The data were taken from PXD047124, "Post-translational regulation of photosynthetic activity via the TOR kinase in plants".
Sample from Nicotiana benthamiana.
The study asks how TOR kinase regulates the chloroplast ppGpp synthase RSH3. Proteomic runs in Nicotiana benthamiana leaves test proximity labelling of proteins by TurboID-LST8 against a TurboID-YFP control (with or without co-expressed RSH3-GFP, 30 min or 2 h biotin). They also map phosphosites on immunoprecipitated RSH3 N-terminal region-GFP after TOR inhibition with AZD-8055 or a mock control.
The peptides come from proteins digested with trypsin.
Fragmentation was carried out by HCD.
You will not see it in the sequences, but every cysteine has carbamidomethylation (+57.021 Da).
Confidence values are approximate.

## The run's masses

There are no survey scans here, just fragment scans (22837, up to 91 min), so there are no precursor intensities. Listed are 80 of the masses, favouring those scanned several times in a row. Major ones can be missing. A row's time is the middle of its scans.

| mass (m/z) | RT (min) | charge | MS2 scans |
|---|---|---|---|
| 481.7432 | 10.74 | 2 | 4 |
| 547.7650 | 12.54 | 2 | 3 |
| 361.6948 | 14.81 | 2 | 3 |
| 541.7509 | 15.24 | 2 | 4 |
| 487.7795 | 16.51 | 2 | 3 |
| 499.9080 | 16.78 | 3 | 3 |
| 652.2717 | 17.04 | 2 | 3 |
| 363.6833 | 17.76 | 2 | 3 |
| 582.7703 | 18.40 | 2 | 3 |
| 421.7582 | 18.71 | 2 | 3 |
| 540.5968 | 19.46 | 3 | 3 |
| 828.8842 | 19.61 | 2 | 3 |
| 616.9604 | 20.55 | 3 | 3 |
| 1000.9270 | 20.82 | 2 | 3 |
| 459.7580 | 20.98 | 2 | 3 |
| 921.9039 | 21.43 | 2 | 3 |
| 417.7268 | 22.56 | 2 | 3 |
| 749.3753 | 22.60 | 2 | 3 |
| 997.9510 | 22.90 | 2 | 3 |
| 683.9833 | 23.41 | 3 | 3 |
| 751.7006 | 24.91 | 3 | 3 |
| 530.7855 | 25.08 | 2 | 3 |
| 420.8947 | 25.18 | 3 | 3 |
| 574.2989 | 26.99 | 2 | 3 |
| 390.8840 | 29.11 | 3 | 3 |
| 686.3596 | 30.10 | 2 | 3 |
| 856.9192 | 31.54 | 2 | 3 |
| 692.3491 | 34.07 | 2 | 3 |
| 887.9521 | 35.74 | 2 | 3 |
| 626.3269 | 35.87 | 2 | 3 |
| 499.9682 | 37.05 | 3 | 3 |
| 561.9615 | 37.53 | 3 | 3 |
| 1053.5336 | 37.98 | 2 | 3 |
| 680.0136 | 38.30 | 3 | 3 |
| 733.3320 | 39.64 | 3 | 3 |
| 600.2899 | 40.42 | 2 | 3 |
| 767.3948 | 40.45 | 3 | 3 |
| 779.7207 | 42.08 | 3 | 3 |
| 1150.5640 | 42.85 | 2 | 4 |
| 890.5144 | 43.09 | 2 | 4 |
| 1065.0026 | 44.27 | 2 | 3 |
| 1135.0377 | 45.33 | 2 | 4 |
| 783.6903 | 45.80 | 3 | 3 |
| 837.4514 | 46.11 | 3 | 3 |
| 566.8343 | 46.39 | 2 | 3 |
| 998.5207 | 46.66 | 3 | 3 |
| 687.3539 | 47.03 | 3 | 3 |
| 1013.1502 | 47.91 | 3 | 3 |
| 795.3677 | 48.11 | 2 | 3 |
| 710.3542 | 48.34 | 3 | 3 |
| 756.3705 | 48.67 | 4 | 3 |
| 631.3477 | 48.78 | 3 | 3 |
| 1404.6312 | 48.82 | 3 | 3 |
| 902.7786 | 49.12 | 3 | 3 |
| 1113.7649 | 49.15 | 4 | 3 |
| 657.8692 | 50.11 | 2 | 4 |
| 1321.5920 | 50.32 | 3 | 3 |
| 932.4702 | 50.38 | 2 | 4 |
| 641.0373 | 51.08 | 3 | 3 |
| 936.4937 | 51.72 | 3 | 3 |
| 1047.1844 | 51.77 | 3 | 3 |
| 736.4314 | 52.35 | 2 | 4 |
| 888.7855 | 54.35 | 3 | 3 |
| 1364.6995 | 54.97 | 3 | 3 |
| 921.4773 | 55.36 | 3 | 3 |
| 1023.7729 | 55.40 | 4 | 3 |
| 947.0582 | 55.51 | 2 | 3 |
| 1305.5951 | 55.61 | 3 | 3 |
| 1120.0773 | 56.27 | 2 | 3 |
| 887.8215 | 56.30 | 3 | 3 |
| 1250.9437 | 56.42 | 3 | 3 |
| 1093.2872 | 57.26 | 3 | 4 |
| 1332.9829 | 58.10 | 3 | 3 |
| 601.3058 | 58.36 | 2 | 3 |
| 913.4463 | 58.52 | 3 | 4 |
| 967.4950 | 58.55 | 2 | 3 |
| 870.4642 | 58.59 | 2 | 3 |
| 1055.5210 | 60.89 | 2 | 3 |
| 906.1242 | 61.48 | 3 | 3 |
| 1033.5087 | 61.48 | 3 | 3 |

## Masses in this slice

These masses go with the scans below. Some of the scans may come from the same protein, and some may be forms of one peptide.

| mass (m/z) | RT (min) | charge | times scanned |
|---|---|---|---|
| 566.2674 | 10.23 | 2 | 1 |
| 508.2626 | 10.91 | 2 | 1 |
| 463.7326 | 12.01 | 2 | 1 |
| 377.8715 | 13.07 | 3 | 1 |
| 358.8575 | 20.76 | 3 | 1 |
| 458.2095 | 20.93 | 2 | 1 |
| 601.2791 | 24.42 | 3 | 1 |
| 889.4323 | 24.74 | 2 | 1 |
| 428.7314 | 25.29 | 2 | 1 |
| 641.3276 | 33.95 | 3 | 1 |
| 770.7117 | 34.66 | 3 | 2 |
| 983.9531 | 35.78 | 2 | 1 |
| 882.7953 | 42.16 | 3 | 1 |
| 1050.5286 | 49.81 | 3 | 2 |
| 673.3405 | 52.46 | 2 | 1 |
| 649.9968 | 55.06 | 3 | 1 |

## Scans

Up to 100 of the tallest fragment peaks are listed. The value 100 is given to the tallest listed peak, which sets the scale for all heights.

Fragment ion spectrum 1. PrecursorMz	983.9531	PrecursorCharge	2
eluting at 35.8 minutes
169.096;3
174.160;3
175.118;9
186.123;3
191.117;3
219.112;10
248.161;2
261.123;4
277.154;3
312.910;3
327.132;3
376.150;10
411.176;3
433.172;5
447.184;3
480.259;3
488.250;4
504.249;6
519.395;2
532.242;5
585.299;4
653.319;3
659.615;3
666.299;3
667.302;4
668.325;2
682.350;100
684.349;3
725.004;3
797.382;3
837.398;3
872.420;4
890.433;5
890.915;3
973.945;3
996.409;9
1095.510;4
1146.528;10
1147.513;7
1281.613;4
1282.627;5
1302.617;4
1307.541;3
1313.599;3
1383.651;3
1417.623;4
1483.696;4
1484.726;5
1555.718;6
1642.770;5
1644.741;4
Best match: FAAPYDGVYWDPPPSER, 0.99
Source protein: 1,4-alpha-glucan branching enzyme (LOC104234205, A0A1U7XGH7, Nicotiana sylvestris)
Fragment annotation: [(169.096, "internal AP"), (175.118, "y1"), (191.117, "a2"), (219.112, "b2"), (261.123, "internal PY"), (376.150, "internal PYD"), (433.172, "internal PYDG"), (447.184, "internal APYD"), (488.250, "y4"), (532.242, "internal PYDGV"), (585.299, "y5"), (682.350, "y6"), (797.382, "y7"), (1146.528, "y9"), (1302.617, "y11"), (1417.623, "y12")]

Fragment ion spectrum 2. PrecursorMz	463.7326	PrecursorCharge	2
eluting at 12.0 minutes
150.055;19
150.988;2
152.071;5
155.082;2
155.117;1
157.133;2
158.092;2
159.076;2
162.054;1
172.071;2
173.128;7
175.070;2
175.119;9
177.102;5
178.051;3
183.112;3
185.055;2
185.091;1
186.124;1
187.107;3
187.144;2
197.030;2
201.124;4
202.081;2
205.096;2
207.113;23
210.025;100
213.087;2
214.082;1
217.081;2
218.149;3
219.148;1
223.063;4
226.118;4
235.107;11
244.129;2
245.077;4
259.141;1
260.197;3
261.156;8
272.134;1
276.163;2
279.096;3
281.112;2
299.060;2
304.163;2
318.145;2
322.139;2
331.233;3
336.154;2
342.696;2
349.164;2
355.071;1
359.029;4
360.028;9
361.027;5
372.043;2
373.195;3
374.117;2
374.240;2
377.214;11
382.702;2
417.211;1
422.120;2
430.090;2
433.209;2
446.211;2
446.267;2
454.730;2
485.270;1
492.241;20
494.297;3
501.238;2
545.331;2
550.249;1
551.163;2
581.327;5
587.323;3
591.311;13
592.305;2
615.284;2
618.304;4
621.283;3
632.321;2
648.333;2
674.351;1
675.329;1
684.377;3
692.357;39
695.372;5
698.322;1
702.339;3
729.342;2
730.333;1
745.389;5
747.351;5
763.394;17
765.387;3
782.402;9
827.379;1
Best match: YATVDTTR, 0.99
Source protein: 1,4-alpha-glucan branching enzyme (LOC104234205, A0A1U7XGH7, Nicotiana sylvestris)
Fragment annotation: [(158.092, "y1-NH3"), (175.119, "y1"), (207.113, "a2"), (235.107, "b2"), (259.141, "y2-NH3"), (276.163, "y2"), (318.145, "b3-H2O"), (336.154, "b3"), (373.195, "y7-H2O²⁺"), (377.214, "y3"), (417.211, "b4-H2O"), (454.730, "p-H2O²⁺"), (492.241, "y4"), (550.249, "b5"), (591.311, "y5"), (674.351, "y6-H2O"), (675.329, "y6-NH3"), (692.357, "y6"), (745.389, "y7-H2O"), (763.394, "y7")]

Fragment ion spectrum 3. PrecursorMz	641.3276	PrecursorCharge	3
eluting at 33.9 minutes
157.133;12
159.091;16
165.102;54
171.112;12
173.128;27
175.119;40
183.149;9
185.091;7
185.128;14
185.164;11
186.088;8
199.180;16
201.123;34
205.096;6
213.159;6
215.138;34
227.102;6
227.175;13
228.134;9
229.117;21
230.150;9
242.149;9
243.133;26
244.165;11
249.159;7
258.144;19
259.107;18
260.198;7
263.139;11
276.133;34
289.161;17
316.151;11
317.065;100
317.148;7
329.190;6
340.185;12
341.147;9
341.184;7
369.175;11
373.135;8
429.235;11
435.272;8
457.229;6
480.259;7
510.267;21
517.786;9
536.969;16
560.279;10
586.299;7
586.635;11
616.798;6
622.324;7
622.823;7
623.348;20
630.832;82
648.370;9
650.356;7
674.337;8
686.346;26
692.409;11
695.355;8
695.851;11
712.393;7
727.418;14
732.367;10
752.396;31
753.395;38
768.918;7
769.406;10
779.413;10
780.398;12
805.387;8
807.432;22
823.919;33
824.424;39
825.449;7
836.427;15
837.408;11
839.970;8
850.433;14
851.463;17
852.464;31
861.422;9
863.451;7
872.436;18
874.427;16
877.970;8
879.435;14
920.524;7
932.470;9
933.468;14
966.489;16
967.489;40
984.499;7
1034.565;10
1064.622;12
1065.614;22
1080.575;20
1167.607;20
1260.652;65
Best match: FQSGLEPENIDKEFLR, 0.99
Source protein: Phosphoribosylaminoimidazole-succinocarboxamide synthase, chloroplastic (LOC104227966, A0A1U7WFA8, Nicotiana sylvestris)
Fragment annotation: [(175.119, "y1"), (258.144, "internal SGL"), (259.107, "b2-NH3"), (276.133, "b2"), (340.185, "internal LEP"), (341.147, "internal PEN"), (435.272, "y3"), (517.786, "y8²⁺"), (622.324, "y10-NH3²⁺"), (622.823, "y10-NH3²⁺ M+1"), (630.832, "y10²⁺"), (686.346, "y11-H2O²⁺"), (692.409, "y5"), (695.355, "y11²⁺"), (695.851, "y11²⁺ M+1"), (780.398, "y13²⁺"), (807.432, "y6"), (823.919, "y14²⁺"), (824.424, "y14²⁺ M+1"), (874.427, "b15²⁺"), (879.435, "y15-NH3²⁺"), (920.524, "y7"), (1034.565, "y8"), (1260.652, "y10")]

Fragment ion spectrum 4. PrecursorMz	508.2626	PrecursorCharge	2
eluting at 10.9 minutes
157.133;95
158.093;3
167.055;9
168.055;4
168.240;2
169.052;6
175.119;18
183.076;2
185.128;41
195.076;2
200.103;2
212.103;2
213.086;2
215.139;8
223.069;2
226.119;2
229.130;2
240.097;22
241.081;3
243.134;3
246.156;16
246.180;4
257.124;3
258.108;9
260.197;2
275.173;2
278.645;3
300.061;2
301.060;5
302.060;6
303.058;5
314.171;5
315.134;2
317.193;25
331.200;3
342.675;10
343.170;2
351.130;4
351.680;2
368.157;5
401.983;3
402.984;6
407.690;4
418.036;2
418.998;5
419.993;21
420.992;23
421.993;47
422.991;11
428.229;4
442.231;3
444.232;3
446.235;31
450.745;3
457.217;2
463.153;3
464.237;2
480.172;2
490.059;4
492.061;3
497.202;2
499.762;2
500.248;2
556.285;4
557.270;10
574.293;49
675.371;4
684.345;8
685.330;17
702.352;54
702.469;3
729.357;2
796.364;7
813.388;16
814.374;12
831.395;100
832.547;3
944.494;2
Best match: ALEQQEAAR, 0.99
Source protein: Clustered mitochondria protein isoform X1 (LOC104238675, A0A1U7XKJ6, Nicotiana sylvestris)
Fragment annotation: [(157.133, "a2"), (158.093, "y1-NH3"), (175.119, "y1"), (185.128, "b2"), (215.139, "internal LE-CO"), (229.130, "y2-NH3"), (240.097, "internal EQ-H2O"), (243.134, "internal LE"), (246.156, "y2"), (257.124, "internal QQ"), (258.108, "internal EQ"), (278.645, "y5-H2O²⁺"), (314.171, "b3"), (317.193, "y3"), (342.675, "y6-H2O²⁺"), (343.170, "y6-NH3²⁺"), (351.680, "y6²⁺"), (407.690, "y7-NH3²⁺"), (428.229, "y4-H2O"), (442.231, "b4"), (446.235, "y4"), (556.285, "y5-H2O"), (557.270, "y5-NH3"), (574.293, "y5"), (684.345, "y6-H2O"), (685.330, "y6-NH3"), (702.352, "y6"), (813.388, "y7-H2O"), (814.374, "y7-NH3"), (831.395, "y7")]

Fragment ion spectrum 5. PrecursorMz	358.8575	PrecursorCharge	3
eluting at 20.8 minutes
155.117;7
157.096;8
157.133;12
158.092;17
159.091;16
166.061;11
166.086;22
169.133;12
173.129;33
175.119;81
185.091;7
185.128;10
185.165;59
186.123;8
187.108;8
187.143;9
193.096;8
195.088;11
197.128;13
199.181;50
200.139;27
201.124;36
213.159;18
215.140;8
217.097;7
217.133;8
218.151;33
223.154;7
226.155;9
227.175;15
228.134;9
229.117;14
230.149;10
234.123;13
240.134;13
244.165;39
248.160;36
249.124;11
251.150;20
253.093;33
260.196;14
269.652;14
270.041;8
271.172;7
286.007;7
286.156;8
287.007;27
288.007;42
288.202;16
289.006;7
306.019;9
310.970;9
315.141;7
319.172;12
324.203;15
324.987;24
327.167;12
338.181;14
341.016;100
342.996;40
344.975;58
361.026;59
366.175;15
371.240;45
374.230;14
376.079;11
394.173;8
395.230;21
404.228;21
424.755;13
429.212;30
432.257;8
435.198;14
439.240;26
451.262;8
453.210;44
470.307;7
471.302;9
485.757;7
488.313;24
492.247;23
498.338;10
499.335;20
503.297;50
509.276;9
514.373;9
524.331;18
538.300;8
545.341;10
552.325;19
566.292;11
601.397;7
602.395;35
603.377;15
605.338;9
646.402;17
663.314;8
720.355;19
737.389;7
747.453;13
Best match: SLHDLNFTK, 0.99
Source protein: Carbamoyl phosphate synthase arginine-specific large chain, chloroplastic (LOC104229125, A0A1U7WN60, Nicotiana sylvestris)
Fragment annotation: [(173.129, "a2"), (201.124, "b2"), (230.149, "y2-H2O"), (248.160, "y2"), (338.181, "b3"), (395.230, "y3"), (429.212, "y7-NH3²⁺"), (435.198, "b4-H2O"), (453.210, "b4"), (485.757, "y8-NH3²⁺"), (492.247, "y4-NH3"), (509.276, "y4"), (538.300, "a5"), (566.292, "b5"), (605.338, "y5-NH3"), (663.314, "b6-NH3"), (720.355, "y6-NH3"), (737.389, "y6")]

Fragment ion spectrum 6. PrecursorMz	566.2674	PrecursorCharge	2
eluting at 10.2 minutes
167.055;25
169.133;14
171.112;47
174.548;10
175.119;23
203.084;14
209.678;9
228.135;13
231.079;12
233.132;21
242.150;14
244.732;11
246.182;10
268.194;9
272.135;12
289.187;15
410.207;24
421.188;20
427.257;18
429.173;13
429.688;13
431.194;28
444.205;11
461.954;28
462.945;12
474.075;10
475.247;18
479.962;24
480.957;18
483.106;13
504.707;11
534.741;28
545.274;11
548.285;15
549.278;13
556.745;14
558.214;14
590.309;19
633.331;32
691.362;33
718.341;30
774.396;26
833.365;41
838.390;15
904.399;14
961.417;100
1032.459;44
Best match: VAGADNEADAAK, 0.99
Source protein: Arginine biosynthesis bifunctional protein ArgJ, chloroplastic (LOC104219972, A0A1U7VVQ4, Nicotiana sylvestris)
Fragment annotation: [(171.112, "b2"), (228.135, "b3"), (289.187, "y3"), (475.247, "y5"), (718.341, "y7"), (833.365, "y8"), (904.399, "y9"), (961.417, "y10"), (1032.459, "y11")]

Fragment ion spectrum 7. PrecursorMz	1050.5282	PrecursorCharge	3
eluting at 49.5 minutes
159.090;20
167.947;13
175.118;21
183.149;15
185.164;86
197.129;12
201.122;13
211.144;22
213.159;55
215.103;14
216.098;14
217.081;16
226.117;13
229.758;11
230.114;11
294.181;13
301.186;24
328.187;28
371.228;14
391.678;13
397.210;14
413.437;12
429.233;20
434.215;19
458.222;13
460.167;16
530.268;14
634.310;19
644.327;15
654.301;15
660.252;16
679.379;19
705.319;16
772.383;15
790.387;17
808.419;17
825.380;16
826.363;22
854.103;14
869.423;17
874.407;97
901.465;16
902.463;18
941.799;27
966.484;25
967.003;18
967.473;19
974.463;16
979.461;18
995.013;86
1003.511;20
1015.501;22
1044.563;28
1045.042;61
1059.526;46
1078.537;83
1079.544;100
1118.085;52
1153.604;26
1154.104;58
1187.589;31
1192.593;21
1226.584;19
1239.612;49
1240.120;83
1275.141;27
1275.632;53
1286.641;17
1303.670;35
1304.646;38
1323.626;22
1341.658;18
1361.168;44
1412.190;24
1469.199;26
Best match: LVDTN[Deamidated]GAGDAFVGGFLSQLVQGKPVEDCVR, 0.70 or LVDTNGAGDAFVGGFLSQLVQGKPVEDCVR isolated at M+1, 0.15
A deamidated peptide is hard to tell from a heavier isotope of the unmodified one.
Source protein: a variant or close relative of Adenosine kinase (LOC104230519, A0A1U7X455, Nicotiana sylvestris)
Fragment annotation (first sequence): [(175.118, "y1"), (185.164, "a2"), (197.129, "internal PV"), (201.122, "internal LS"), (213.159, "b2"), (215.103, "internal VD"), (216.098, "internal SQ"), (217.081, "internal DT"), (328.187, "b3"), (429.233, "b4"), (434.215, "y3"), (530.268, "y9²⁺"), (654.301, "b7-H2O"), (826.363, "b9-H2O"), (874.407, "y7"), (995.013, "y18²⁺"), (1044.563, "y19²⁺"), (1059.526, "y9"), (1118.085, "y20²⁺"), (1153.604, "y21²⁺"), (1154.104, "y21²⁺ M+1"), (1187.589, "y10"), (1239.612, "y23²⁺"), (1240.120, "y23²⁺ M+1"), (1275.141, "y24²⁺"), (1275.632, "y24²⁺ M+1"), (1286.641, "y11"), (1303.670, "y25²⁺"), (1361.168, "y26²⁺"), (1469.199, "y28²⁺")]

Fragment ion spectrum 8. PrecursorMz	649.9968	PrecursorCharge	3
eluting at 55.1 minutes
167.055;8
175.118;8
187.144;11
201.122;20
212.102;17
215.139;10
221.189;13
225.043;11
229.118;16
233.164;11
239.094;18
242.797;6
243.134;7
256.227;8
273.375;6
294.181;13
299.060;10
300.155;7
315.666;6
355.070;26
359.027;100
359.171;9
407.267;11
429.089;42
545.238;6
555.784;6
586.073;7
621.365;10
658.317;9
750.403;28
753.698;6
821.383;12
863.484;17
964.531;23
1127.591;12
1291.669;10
Best match: LDAPNFYYTLEDVLFK, 0.99
Source protein: 3-oxo-Delta(4,5)-steroid 5-beta-reductase-like (LOC104221872, A0A1U7W281, Nicotiana sylvestris)
Fragment annotation: [(201.122, "a2"), (229.118, "b2"), (294.181, "y2"), (300.155, "b3"), (359.171, "internal PNF"), (407.267, "y3"), (555.784, "y9-NH3²⁺"), (621.365, "y5"), (658.317, "b6"), (750.403, "y6"), (821.383, "b7"), (863.484, "y7"), (964.531, "y8"), (1127.591, "y9")]

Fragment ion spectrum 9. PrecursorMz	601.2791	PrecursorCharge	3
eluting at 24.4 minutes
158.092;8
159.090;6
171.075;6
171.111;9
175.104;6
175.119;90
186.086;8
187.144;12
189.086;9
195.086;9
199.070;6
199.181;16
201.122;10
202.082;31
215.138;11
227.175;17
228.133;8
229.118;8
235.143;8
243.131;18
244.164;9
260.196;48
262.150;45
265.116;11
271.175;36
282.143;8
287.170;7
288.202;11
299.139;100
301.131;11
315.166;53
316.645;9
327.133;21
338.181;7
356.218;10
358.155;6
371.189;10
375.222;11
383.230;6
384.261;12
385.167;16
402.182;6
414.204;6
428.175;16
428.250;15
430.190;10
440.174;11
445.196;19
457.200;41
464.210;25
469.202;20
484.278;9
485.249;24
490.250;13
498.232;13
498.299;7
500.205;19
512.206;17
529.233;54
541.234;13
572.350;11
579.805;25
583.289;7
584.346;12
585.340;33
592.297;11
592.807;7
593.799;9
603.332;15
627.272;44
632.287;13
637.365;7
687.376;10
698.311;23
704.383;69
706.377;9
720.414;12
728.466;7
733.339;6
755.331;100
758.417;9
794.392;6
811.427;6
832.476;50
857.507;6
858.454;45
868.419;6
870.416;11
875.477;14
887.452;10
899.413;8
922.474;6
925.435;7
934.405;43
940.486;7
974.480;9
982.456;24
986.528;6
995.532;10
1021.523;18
Best match: HYLAM[Oxidation]TSGGLGAYSDSR, 0.99
Source protein: Glutamate--glyoxylate aminotransferase 2 (LOC104216677, A0A1U7VJI5, Nicotiana sylvestris)
Fragment annotation: [(158.092, "y1-NH3"), (175.119, "y1"), (202.082, "internal SGG"), (228.133, "internal GGL"), (243.131, "b4²⁺"), (262.150, "y2"), (301.131, "b2"), (315.166, "internal SGGL"), (316.645, "b5²⁺"), (430.190, "b8-H2O²⁺"), (464.210, "y4"), (485.249, "b4"), (627.272, "y5"), (632.287, "b5"), (698.311, "y6"), (733.339, "b6"), (755.331, "y7"), (868.419, "y8"), (925.435, "y9"), (934.405, "b9"), (982.456, "y10")]

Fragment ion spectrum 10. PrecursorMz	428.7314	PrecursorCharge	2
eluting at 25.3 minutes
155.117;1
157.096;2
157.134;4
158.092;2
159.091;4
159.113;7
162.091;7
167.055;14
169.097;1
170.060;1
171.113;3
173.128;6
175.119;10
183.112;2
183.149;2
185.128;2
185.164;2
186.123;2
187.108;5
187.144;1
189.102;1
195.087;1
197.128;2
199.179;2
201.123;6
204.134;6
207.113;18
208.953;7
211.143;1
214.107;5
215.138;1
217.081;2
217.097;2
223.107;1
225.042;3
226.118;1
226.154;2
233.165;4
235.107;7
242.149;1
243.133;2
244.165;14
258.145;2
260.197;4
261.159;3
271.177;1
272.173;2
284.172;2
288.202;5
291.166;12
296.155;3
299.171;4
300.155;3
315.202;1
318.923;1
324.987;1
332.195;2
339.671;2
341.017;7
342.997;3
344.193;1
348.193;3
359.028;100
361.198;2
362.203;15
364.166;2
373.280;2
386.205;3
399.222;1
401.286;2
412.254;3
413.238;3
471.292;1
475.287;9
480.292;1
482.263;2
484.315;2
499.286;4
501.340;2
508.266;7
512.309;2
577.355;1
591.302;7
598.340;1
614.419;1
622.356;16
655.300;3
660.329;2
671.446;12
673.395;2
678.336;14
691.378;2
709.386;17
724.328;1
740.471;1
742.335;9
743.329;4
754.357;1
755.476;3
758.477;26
Best match: FSFLASGK, 0.99
Source protein: 1,4-alpha-glucan branching enzyme (LOC104234205, A0A1U7XGH7, Nicotiana sylvestris)
Fragment annotation: [(186.123, "y2-H2O"), (187.108, "y2-NH3"), (204.134, "y2"), (207.113, "a2"), (217.097, "b2-H2O"), (235.107, "b2"), (291.166, "y3"), (332.195, "internal FLA"), (344.193, "y4-H2O"), (348.193, "internal SFL"), (362.203, "y4"), (364.166, "b3-H2O"), (475.287, "y5"), (622.356, "y6"), (691.378, "y7-H2O"), (709.386, "y7")]

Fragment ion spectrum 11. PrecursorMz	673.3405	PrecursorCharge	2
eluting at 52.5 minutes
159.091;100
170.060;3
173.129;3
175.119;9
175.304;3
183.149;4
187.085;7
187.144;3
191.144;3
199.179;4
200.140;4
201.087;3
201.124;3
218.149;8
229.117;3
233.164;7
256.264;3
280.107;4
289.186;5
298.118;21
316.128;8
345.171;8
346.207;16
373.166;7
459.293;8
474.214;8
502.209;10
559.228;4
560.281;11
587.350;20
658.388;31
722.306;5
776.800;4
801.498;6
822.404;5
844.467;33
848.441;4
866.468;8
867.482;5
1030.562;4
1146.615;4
Best match: [Acetyl]-SWWWAGAIGAAK, 0.99
Source protein: 3-oxo-Delta(4,5)-steroid 5-beta-reductase-like (LOC104221872, A0A1U7W281, Nicotiana sylvestris)
Fragment annotation: [(159.091, "immonium W"), (200.140, "y2-H2O"), (201.124, "y2-NH3"), (218.149, "y2"), (289.186, "y3"), (298.118, "b2-H2O"), (316.128, "b2"), (345.171, "internal WW-CO"), (346.207, "y4"), (373.166, "internal WW"), (459.293, "y5"), (474.214, "a3"), (502.209, "b3"), (587.350, "y7"), (658.388, "y8"), (844.467, "y9")]

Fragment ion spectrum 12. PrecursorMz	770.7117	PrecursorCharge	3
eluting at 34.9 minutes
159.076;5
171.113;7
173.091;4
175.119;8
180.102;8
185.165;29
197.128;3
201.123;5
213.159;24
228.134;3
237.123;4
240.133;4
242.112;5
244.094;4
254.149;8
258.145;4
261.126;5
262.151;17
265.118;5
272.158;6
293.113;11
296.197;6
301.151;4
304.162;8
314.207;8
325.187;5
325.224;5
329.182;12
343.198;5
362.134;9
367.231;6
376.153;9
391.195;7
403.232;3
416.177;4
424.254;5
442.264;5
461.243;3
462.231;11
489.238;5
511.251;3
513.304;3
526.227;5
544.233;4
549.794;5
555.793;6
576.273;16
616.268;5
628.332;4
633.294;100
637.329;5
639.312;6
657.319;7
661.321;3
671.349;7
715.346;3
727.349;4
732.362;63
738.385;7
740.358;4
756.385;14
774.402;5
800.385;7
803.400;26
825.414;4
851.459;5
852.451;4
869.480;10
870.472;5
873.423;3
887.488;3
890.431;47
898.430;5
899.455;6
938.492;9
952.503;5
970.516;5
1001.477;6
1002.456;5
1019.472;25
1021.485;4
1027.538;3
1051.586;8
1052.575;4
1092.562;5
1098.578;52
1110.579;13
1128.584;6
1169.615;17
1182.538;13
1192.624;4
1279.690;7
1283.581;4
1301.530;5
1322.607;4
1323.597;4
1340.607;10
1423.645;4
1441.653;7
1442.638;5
Best match: not identified

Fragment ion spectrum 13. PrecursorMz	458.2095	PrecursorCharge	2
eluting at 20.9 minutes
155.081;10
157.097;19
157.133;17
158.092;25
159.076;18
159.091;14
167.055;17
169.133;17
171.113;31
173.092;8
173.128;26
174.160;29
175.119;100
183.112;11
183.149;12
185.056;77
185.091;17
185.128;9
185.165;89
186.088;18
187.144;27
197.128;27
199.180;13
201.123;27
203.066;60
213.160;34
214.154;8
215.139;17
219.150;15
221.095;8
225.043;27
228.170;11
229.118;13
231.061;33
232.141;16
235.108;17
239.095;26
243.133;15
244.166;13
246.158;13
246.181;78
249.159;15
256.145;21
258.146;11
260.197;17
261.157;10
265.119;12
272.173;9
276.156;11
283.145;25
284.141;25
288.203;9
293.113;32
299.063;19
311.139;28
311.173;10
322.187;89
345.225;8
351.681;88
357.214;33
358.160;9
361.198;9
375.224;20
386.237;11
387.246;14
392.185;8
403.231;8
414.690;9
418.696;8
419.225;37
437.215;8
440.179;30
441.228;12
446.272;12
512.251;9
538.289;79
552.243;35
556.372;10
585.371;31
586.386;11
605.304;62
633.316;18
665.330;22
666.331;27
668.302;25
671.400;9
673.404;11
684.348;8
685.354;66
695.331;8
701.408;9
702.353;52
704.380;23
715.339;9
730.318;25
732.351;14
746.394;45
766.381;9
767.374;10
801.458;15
Best match: DDFYEVK, 0.95
Source protein: Carbamoyl phosphate synthase arginine-specific large chain, chloroplastic (LOC104229125, A0A1U7WN60, Nicotiana sylvestris)
Fragment annotation: [(203.066, "a2"), (228.170, "y2-H2O"), (231.061, "b2"), (246.181, "y2"), (357.214, "y3-H2O"), (375.224, "y3"), (392.185, "y6-NH3²⁺"), (538.289, "y4"), (685.354, "y5")]

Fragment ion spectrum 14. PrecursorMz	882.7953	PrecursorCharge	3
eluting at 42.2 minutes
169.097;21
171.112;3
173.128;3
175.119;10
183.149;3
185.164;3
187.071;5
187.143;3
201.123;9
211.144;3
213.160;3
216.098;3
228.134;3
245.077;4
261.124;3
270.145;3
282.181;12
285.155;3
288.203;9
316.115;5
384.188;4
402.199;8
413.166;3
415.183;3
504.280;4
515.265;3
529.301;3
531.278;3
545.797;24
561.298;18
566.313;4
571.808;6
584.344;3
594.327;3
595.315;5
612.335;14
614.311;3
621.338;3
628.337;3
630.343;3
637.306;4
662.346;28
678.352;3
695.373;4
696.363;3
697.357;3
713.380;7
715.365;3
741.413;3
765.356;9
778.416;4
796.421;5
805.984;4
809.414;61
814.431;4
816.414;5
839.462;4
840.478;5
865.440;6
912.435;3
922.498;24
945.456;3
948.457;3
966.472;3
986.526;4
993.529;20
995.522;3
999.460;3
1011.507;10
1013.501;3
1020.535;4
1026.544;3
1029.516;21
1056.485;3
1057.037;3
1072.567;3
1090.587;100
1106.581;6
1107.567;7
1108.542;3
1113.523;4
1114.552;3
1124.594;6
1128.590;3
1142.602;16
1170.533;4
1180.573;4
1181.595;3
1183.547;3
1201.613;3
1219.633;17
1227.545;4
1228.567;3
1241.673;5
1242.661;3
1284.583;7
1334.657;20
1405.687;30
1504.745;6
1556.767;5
Best match: LSSNPITTSQLVADEPAIFTGSEIR, 0.99
Source protein: mitochondrial processing peptidase (LOC107814290, A0A1S4C1Z5, Nicotiana tabacum)
Fragment annotation: [(169.097, "internal PA"), (171.112, "internal VA"), (173.128, "a2"), (175.119, "y1"), (183.149, "internal PI-CO"), (185.164, "internal LV-CO"), (187.071, "internal AD"), (201.123, "b2"), (211.144, "internal PI"), (213.160, "internal LV"), (216.098, "internal SQ"), (245.077, "internal DE"), (270.145, "b3-H2O"), (282.181, "internal PAI"), (288.203, "y2"), (316.115, "internal ADE"), (384.188, "b4-H2O"), (402.199, "b4"), (413.166, "internal ADEP"), (415.183, "internal VADE"), (504.280, "y4"), (545.797, "y10²⁺"), (561.298, "y5"), (594.327, "b6-H2O"), (595.315, "b6-NH3"), (612.335, "b6"), (662.346, "y6"), (695.373, "b7-H2O"), (696.363, "b7-NH3"), (713.380, "b7"), (796.421, "b8-H2O"), (809.414, "y7"), (814.431, "b8"), (922.498, "y8"), (993.529, "y9"), (1011.507, "b10-H2O"), (1029.516, "b10"), (1072.567, "y10-H2O"), (1090.587, "y10"), (1124.594, "b11-H2O"), (1142.602, "b11"), (1201.613, "y11-H2O"), (1219.633, "y11"), (1241.673, "b12"), (1334.657, "y12"), (1405.687, "y13"), (1504.745, "y14"), (1556.767, "b15")]

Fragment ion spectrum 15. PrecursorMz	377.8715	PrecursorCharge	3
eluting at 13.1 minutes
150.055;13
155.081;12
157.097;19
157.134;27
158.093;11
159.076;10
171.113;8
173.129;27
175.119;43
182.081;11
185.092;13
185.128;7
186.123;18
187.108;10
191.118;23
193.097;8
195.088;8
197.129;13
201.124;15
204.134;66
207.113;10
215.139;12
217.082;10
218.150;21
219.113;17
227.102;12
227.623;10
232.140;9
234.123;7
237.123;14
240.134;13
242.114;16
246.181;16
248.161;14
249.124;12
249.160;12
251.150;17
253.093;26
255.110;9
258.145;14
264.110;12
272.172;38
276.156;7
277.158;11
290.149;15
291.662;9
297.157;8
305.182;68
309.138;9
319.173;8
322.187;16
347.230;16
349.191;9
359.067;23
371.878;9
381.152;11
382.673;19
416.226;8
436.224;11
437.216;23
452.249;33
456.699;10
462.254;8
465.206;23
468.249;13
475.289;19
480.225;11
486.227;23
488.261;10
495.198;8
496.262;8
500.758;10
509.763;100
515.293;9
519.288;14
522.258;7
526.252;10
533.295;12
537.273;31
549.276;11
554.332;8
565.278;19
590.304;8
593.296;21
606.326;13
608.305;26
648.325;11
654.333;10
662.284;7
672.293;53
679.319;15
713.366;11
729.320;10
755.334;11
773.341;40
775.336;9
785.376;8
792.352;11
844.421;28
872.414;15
Best match: IDRVDADTVK, 0.90
Source protein: mitochondrial processing peptidase (LOC107814290, A0A1S4C1Z5, Nicotiana tabacum)
Fragment annotation: [(201.124, "a2"), (246.181, "y2"), (258.145, "y5-H2O²⁺"), (347.230, "y3"), (452.249, "y8²⁺"), (462.254, "y4"), (500.758, "y9-H2O²⁺"), (509.763, "y9²⁺"), (533.295, "y5"), (648.325, "y6"), (785.376, "b7")]

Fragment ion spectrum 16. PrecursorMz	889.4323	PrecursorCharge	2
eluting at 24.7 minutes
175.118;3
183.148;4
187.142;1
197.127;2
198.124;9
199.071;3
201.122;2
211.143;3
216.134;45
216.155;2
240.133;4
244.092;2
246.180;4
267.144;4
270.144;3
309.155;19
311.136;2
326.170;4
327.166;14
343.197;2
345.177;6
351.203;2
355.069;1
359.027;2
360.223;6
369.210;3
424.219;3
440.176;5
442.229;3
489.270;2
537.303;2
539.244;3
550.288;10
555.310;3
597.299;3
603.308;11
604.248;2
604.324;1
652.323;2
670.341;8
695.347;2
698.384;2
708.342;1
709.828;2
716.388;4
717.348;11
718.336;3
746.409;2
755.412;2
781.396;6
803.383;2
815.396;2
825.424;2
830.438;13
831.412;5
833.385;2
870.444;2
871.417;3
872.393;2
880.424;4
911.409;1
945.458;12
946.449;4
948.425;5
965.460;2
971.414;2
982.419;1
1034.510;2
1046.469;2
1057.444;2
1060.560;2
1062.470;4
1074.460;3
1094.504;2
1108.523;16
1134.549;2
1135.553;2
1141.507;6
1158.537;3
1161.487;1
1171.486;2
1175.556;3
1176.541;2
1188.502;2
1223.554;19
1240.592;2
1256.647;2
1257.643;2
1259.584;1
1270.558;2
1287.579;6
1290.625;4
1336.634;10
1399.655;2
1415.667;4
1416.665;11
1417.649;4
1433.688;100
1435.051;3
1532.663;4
Best match: [Acetyl]-SSKPLDYDNLNENVK, 0.99
Source protein: Glutamate--glyoxylate aminotransferase 2 (LOC104216677, A0A1U7VJI5, Nicotiana sylvestris)
Fragment annotation: [(183.148, "internal PL-CO"), (198.124, "internal SK-H2O"), (199.071, "b2-H2O"), (211.143, "internal PL"), (216.134, "internal SK"), (244.092, "internal NE"), (246.180, "y2"), (326.170, "internal PLD"), (327.166, "b3-H2O"), (343.197, "y3-NH3"), (345.177, "b3"), (360.223, "y3"), (424.219, "b4-H2O"), (442.229, "b4"), (489.270, "y4"), (537.303, "b5-H2O"), (555.310, "b5"), (603.308, "y5"), (652.323, "b6-H2O"), (670.341, "b6"), (698.384, "y6-H2O"), (708.342, "y12-H2O²⁺"), (709.828, "b12²⁺"), (716.388, "y6"), (717.348, "y12²⁺"), (781.396, "y13²⁺"), (815.396, "b7-H2O"), (830.438, "y7"), (880.424, "p-H2O²⁺"), (945.458, "y8"), (948.425, "b8"), (1062.470, "b9"), (1108.523, "y9"), (1158.537, "b10-NH3"), (1175.556, "b10"), (1223.554, "y10"), (1336.634, "y11"), (1415.667, "y12-H2O"), (1416.665, "y12-NH3"), (1433.688, "y12"), (1532.663, "b13")]

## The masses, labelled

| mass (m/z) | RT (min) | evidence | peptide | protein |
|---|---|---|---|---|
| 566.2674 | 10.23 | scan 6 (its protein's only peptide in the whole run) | VAGADNEADAAK | Arginine biosynthesis bifunctional protein ArgJ, chloroplastic (A0A1U7VVQ4) (rests on one peptide) |
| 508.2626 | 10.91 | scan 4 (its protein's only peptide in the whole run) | ALEQQEAAR | Clustered mitochondria protein isoform X1 (A0A1U7XKJ6) (rests on one peptide) |
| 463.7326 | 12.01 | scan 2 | YATVDTTR | 1,4-alpha-glucan branching enzyme (A0A1U7XGH7) |
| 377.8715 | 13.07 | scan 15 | IDRVDADTVK | mitochondrial processing peptidase (A0A1S4C1Z5) |
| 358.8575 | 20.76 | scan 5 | SLHDLNFTK | Carbamoyl phosphate synthase arginine-specific large chain, chloroplastic (A0A1U7WN60) |
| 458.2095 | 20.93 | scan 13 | DDFYEVK | Carbamoyl phosphate synthase arginine-specific large chain, chloroplastic (A0A1U7WN60) |
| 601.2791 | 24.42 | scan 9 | HYLAM[Oxidation]TSGGLGAYSDSR | Glutamate--glyoxylate aminotransferase 2 (A0A1U7VJI5) |
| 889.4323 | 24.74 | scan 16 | [Acetyl]-SSKPLDYDNLNENVK | Glutamate--glyoxylate aminotransferase 2 (A0A1U7VJI5) |
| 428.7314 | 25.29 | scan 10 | FSFLASGK | 1,4-alpha-glucan branching enzyme (A0A1U7XGH7) |
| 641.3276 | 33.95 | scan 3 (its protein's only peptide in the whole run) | FQSGLEPENIDKEFLR | Phosphoribosylaminoimidazole-succinocarboxamide synthase, chloroplastic (A0A1U7WFA8) (rests on one peptide) |
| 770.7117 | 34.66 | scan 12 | unknown | - |
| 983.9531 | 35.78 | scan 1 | FAAPYDGVYWDPPPSER | 1,4-alpha-glucan branching enzyme (A0A1U7XGH7) |
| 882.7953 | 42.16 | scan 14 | LSSNPITTSQLVADEPAIFTGSEIR | mitochondrial processing peptidase (A0A1S4C1Z5) |
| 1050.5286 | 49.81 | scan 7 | LVDTN[Deamidated]GAGDAFVGGFLSQLVQGKPVEDCVR (uncertain) | a variant or close relative of Adenosine kinase (A0A1U7X455) |
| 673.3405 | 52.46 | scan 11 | [Acetyl]-SWWWAGAIGAAK | 3-oxo-Delta(4,5)-steroid 5-beta-reductase-like (A0A1U7W281) |
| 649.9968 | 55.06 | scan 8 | LDAPNFYYTLEDVLFK | 3-oxo-Delta(4,5)-steroid 5-beta-reductase-like (A0A1U7W281) |

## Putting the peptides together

- Scans 1, 2 and 10: 3 peptides of 1,4-alpha-glucan branching enzyme (LOC104234205, A0A1U7XGH7, Nicotiana sylvestris). These scans cover residues 187-211 and 625-632 of its 740 residues.
- Scans 5 and 13: 2 peptides of Carbamoyl phosphate synthase arginine-specific large chain, chloroplastic (LOC104229125, A0A1U7WN60, Nicotiana sylvestris). These scans cover residues 570-576 and 970-978 of its 1190 residues.
- Scans 8 and 11: 2 peptides of 3-oxo-Delta(4,5)-steroid 5-beta-reductase-like (LOC104221872, A0A1U7W281, Nicotiana sylvestris). These scans cover residues 2-13 and 172-187 of its 388 residues.
- Scans 9 and 16: 2 peptides of Glutamate--glyoxylate aminotransferase 2 (LOC104216677, A0A1U7VJI5, Nicotiana sylvestris). These scans cover residues 2-16 and 91-107 of its 481 residues.
- Scans 14 and 15: 2 peptides of mitochondrial processing peptidase (LOC107814290, A0A1S4C1Z5, Nicotiana tabacum). These scans cover residues 303-327 and 484-493 of its 531 residues.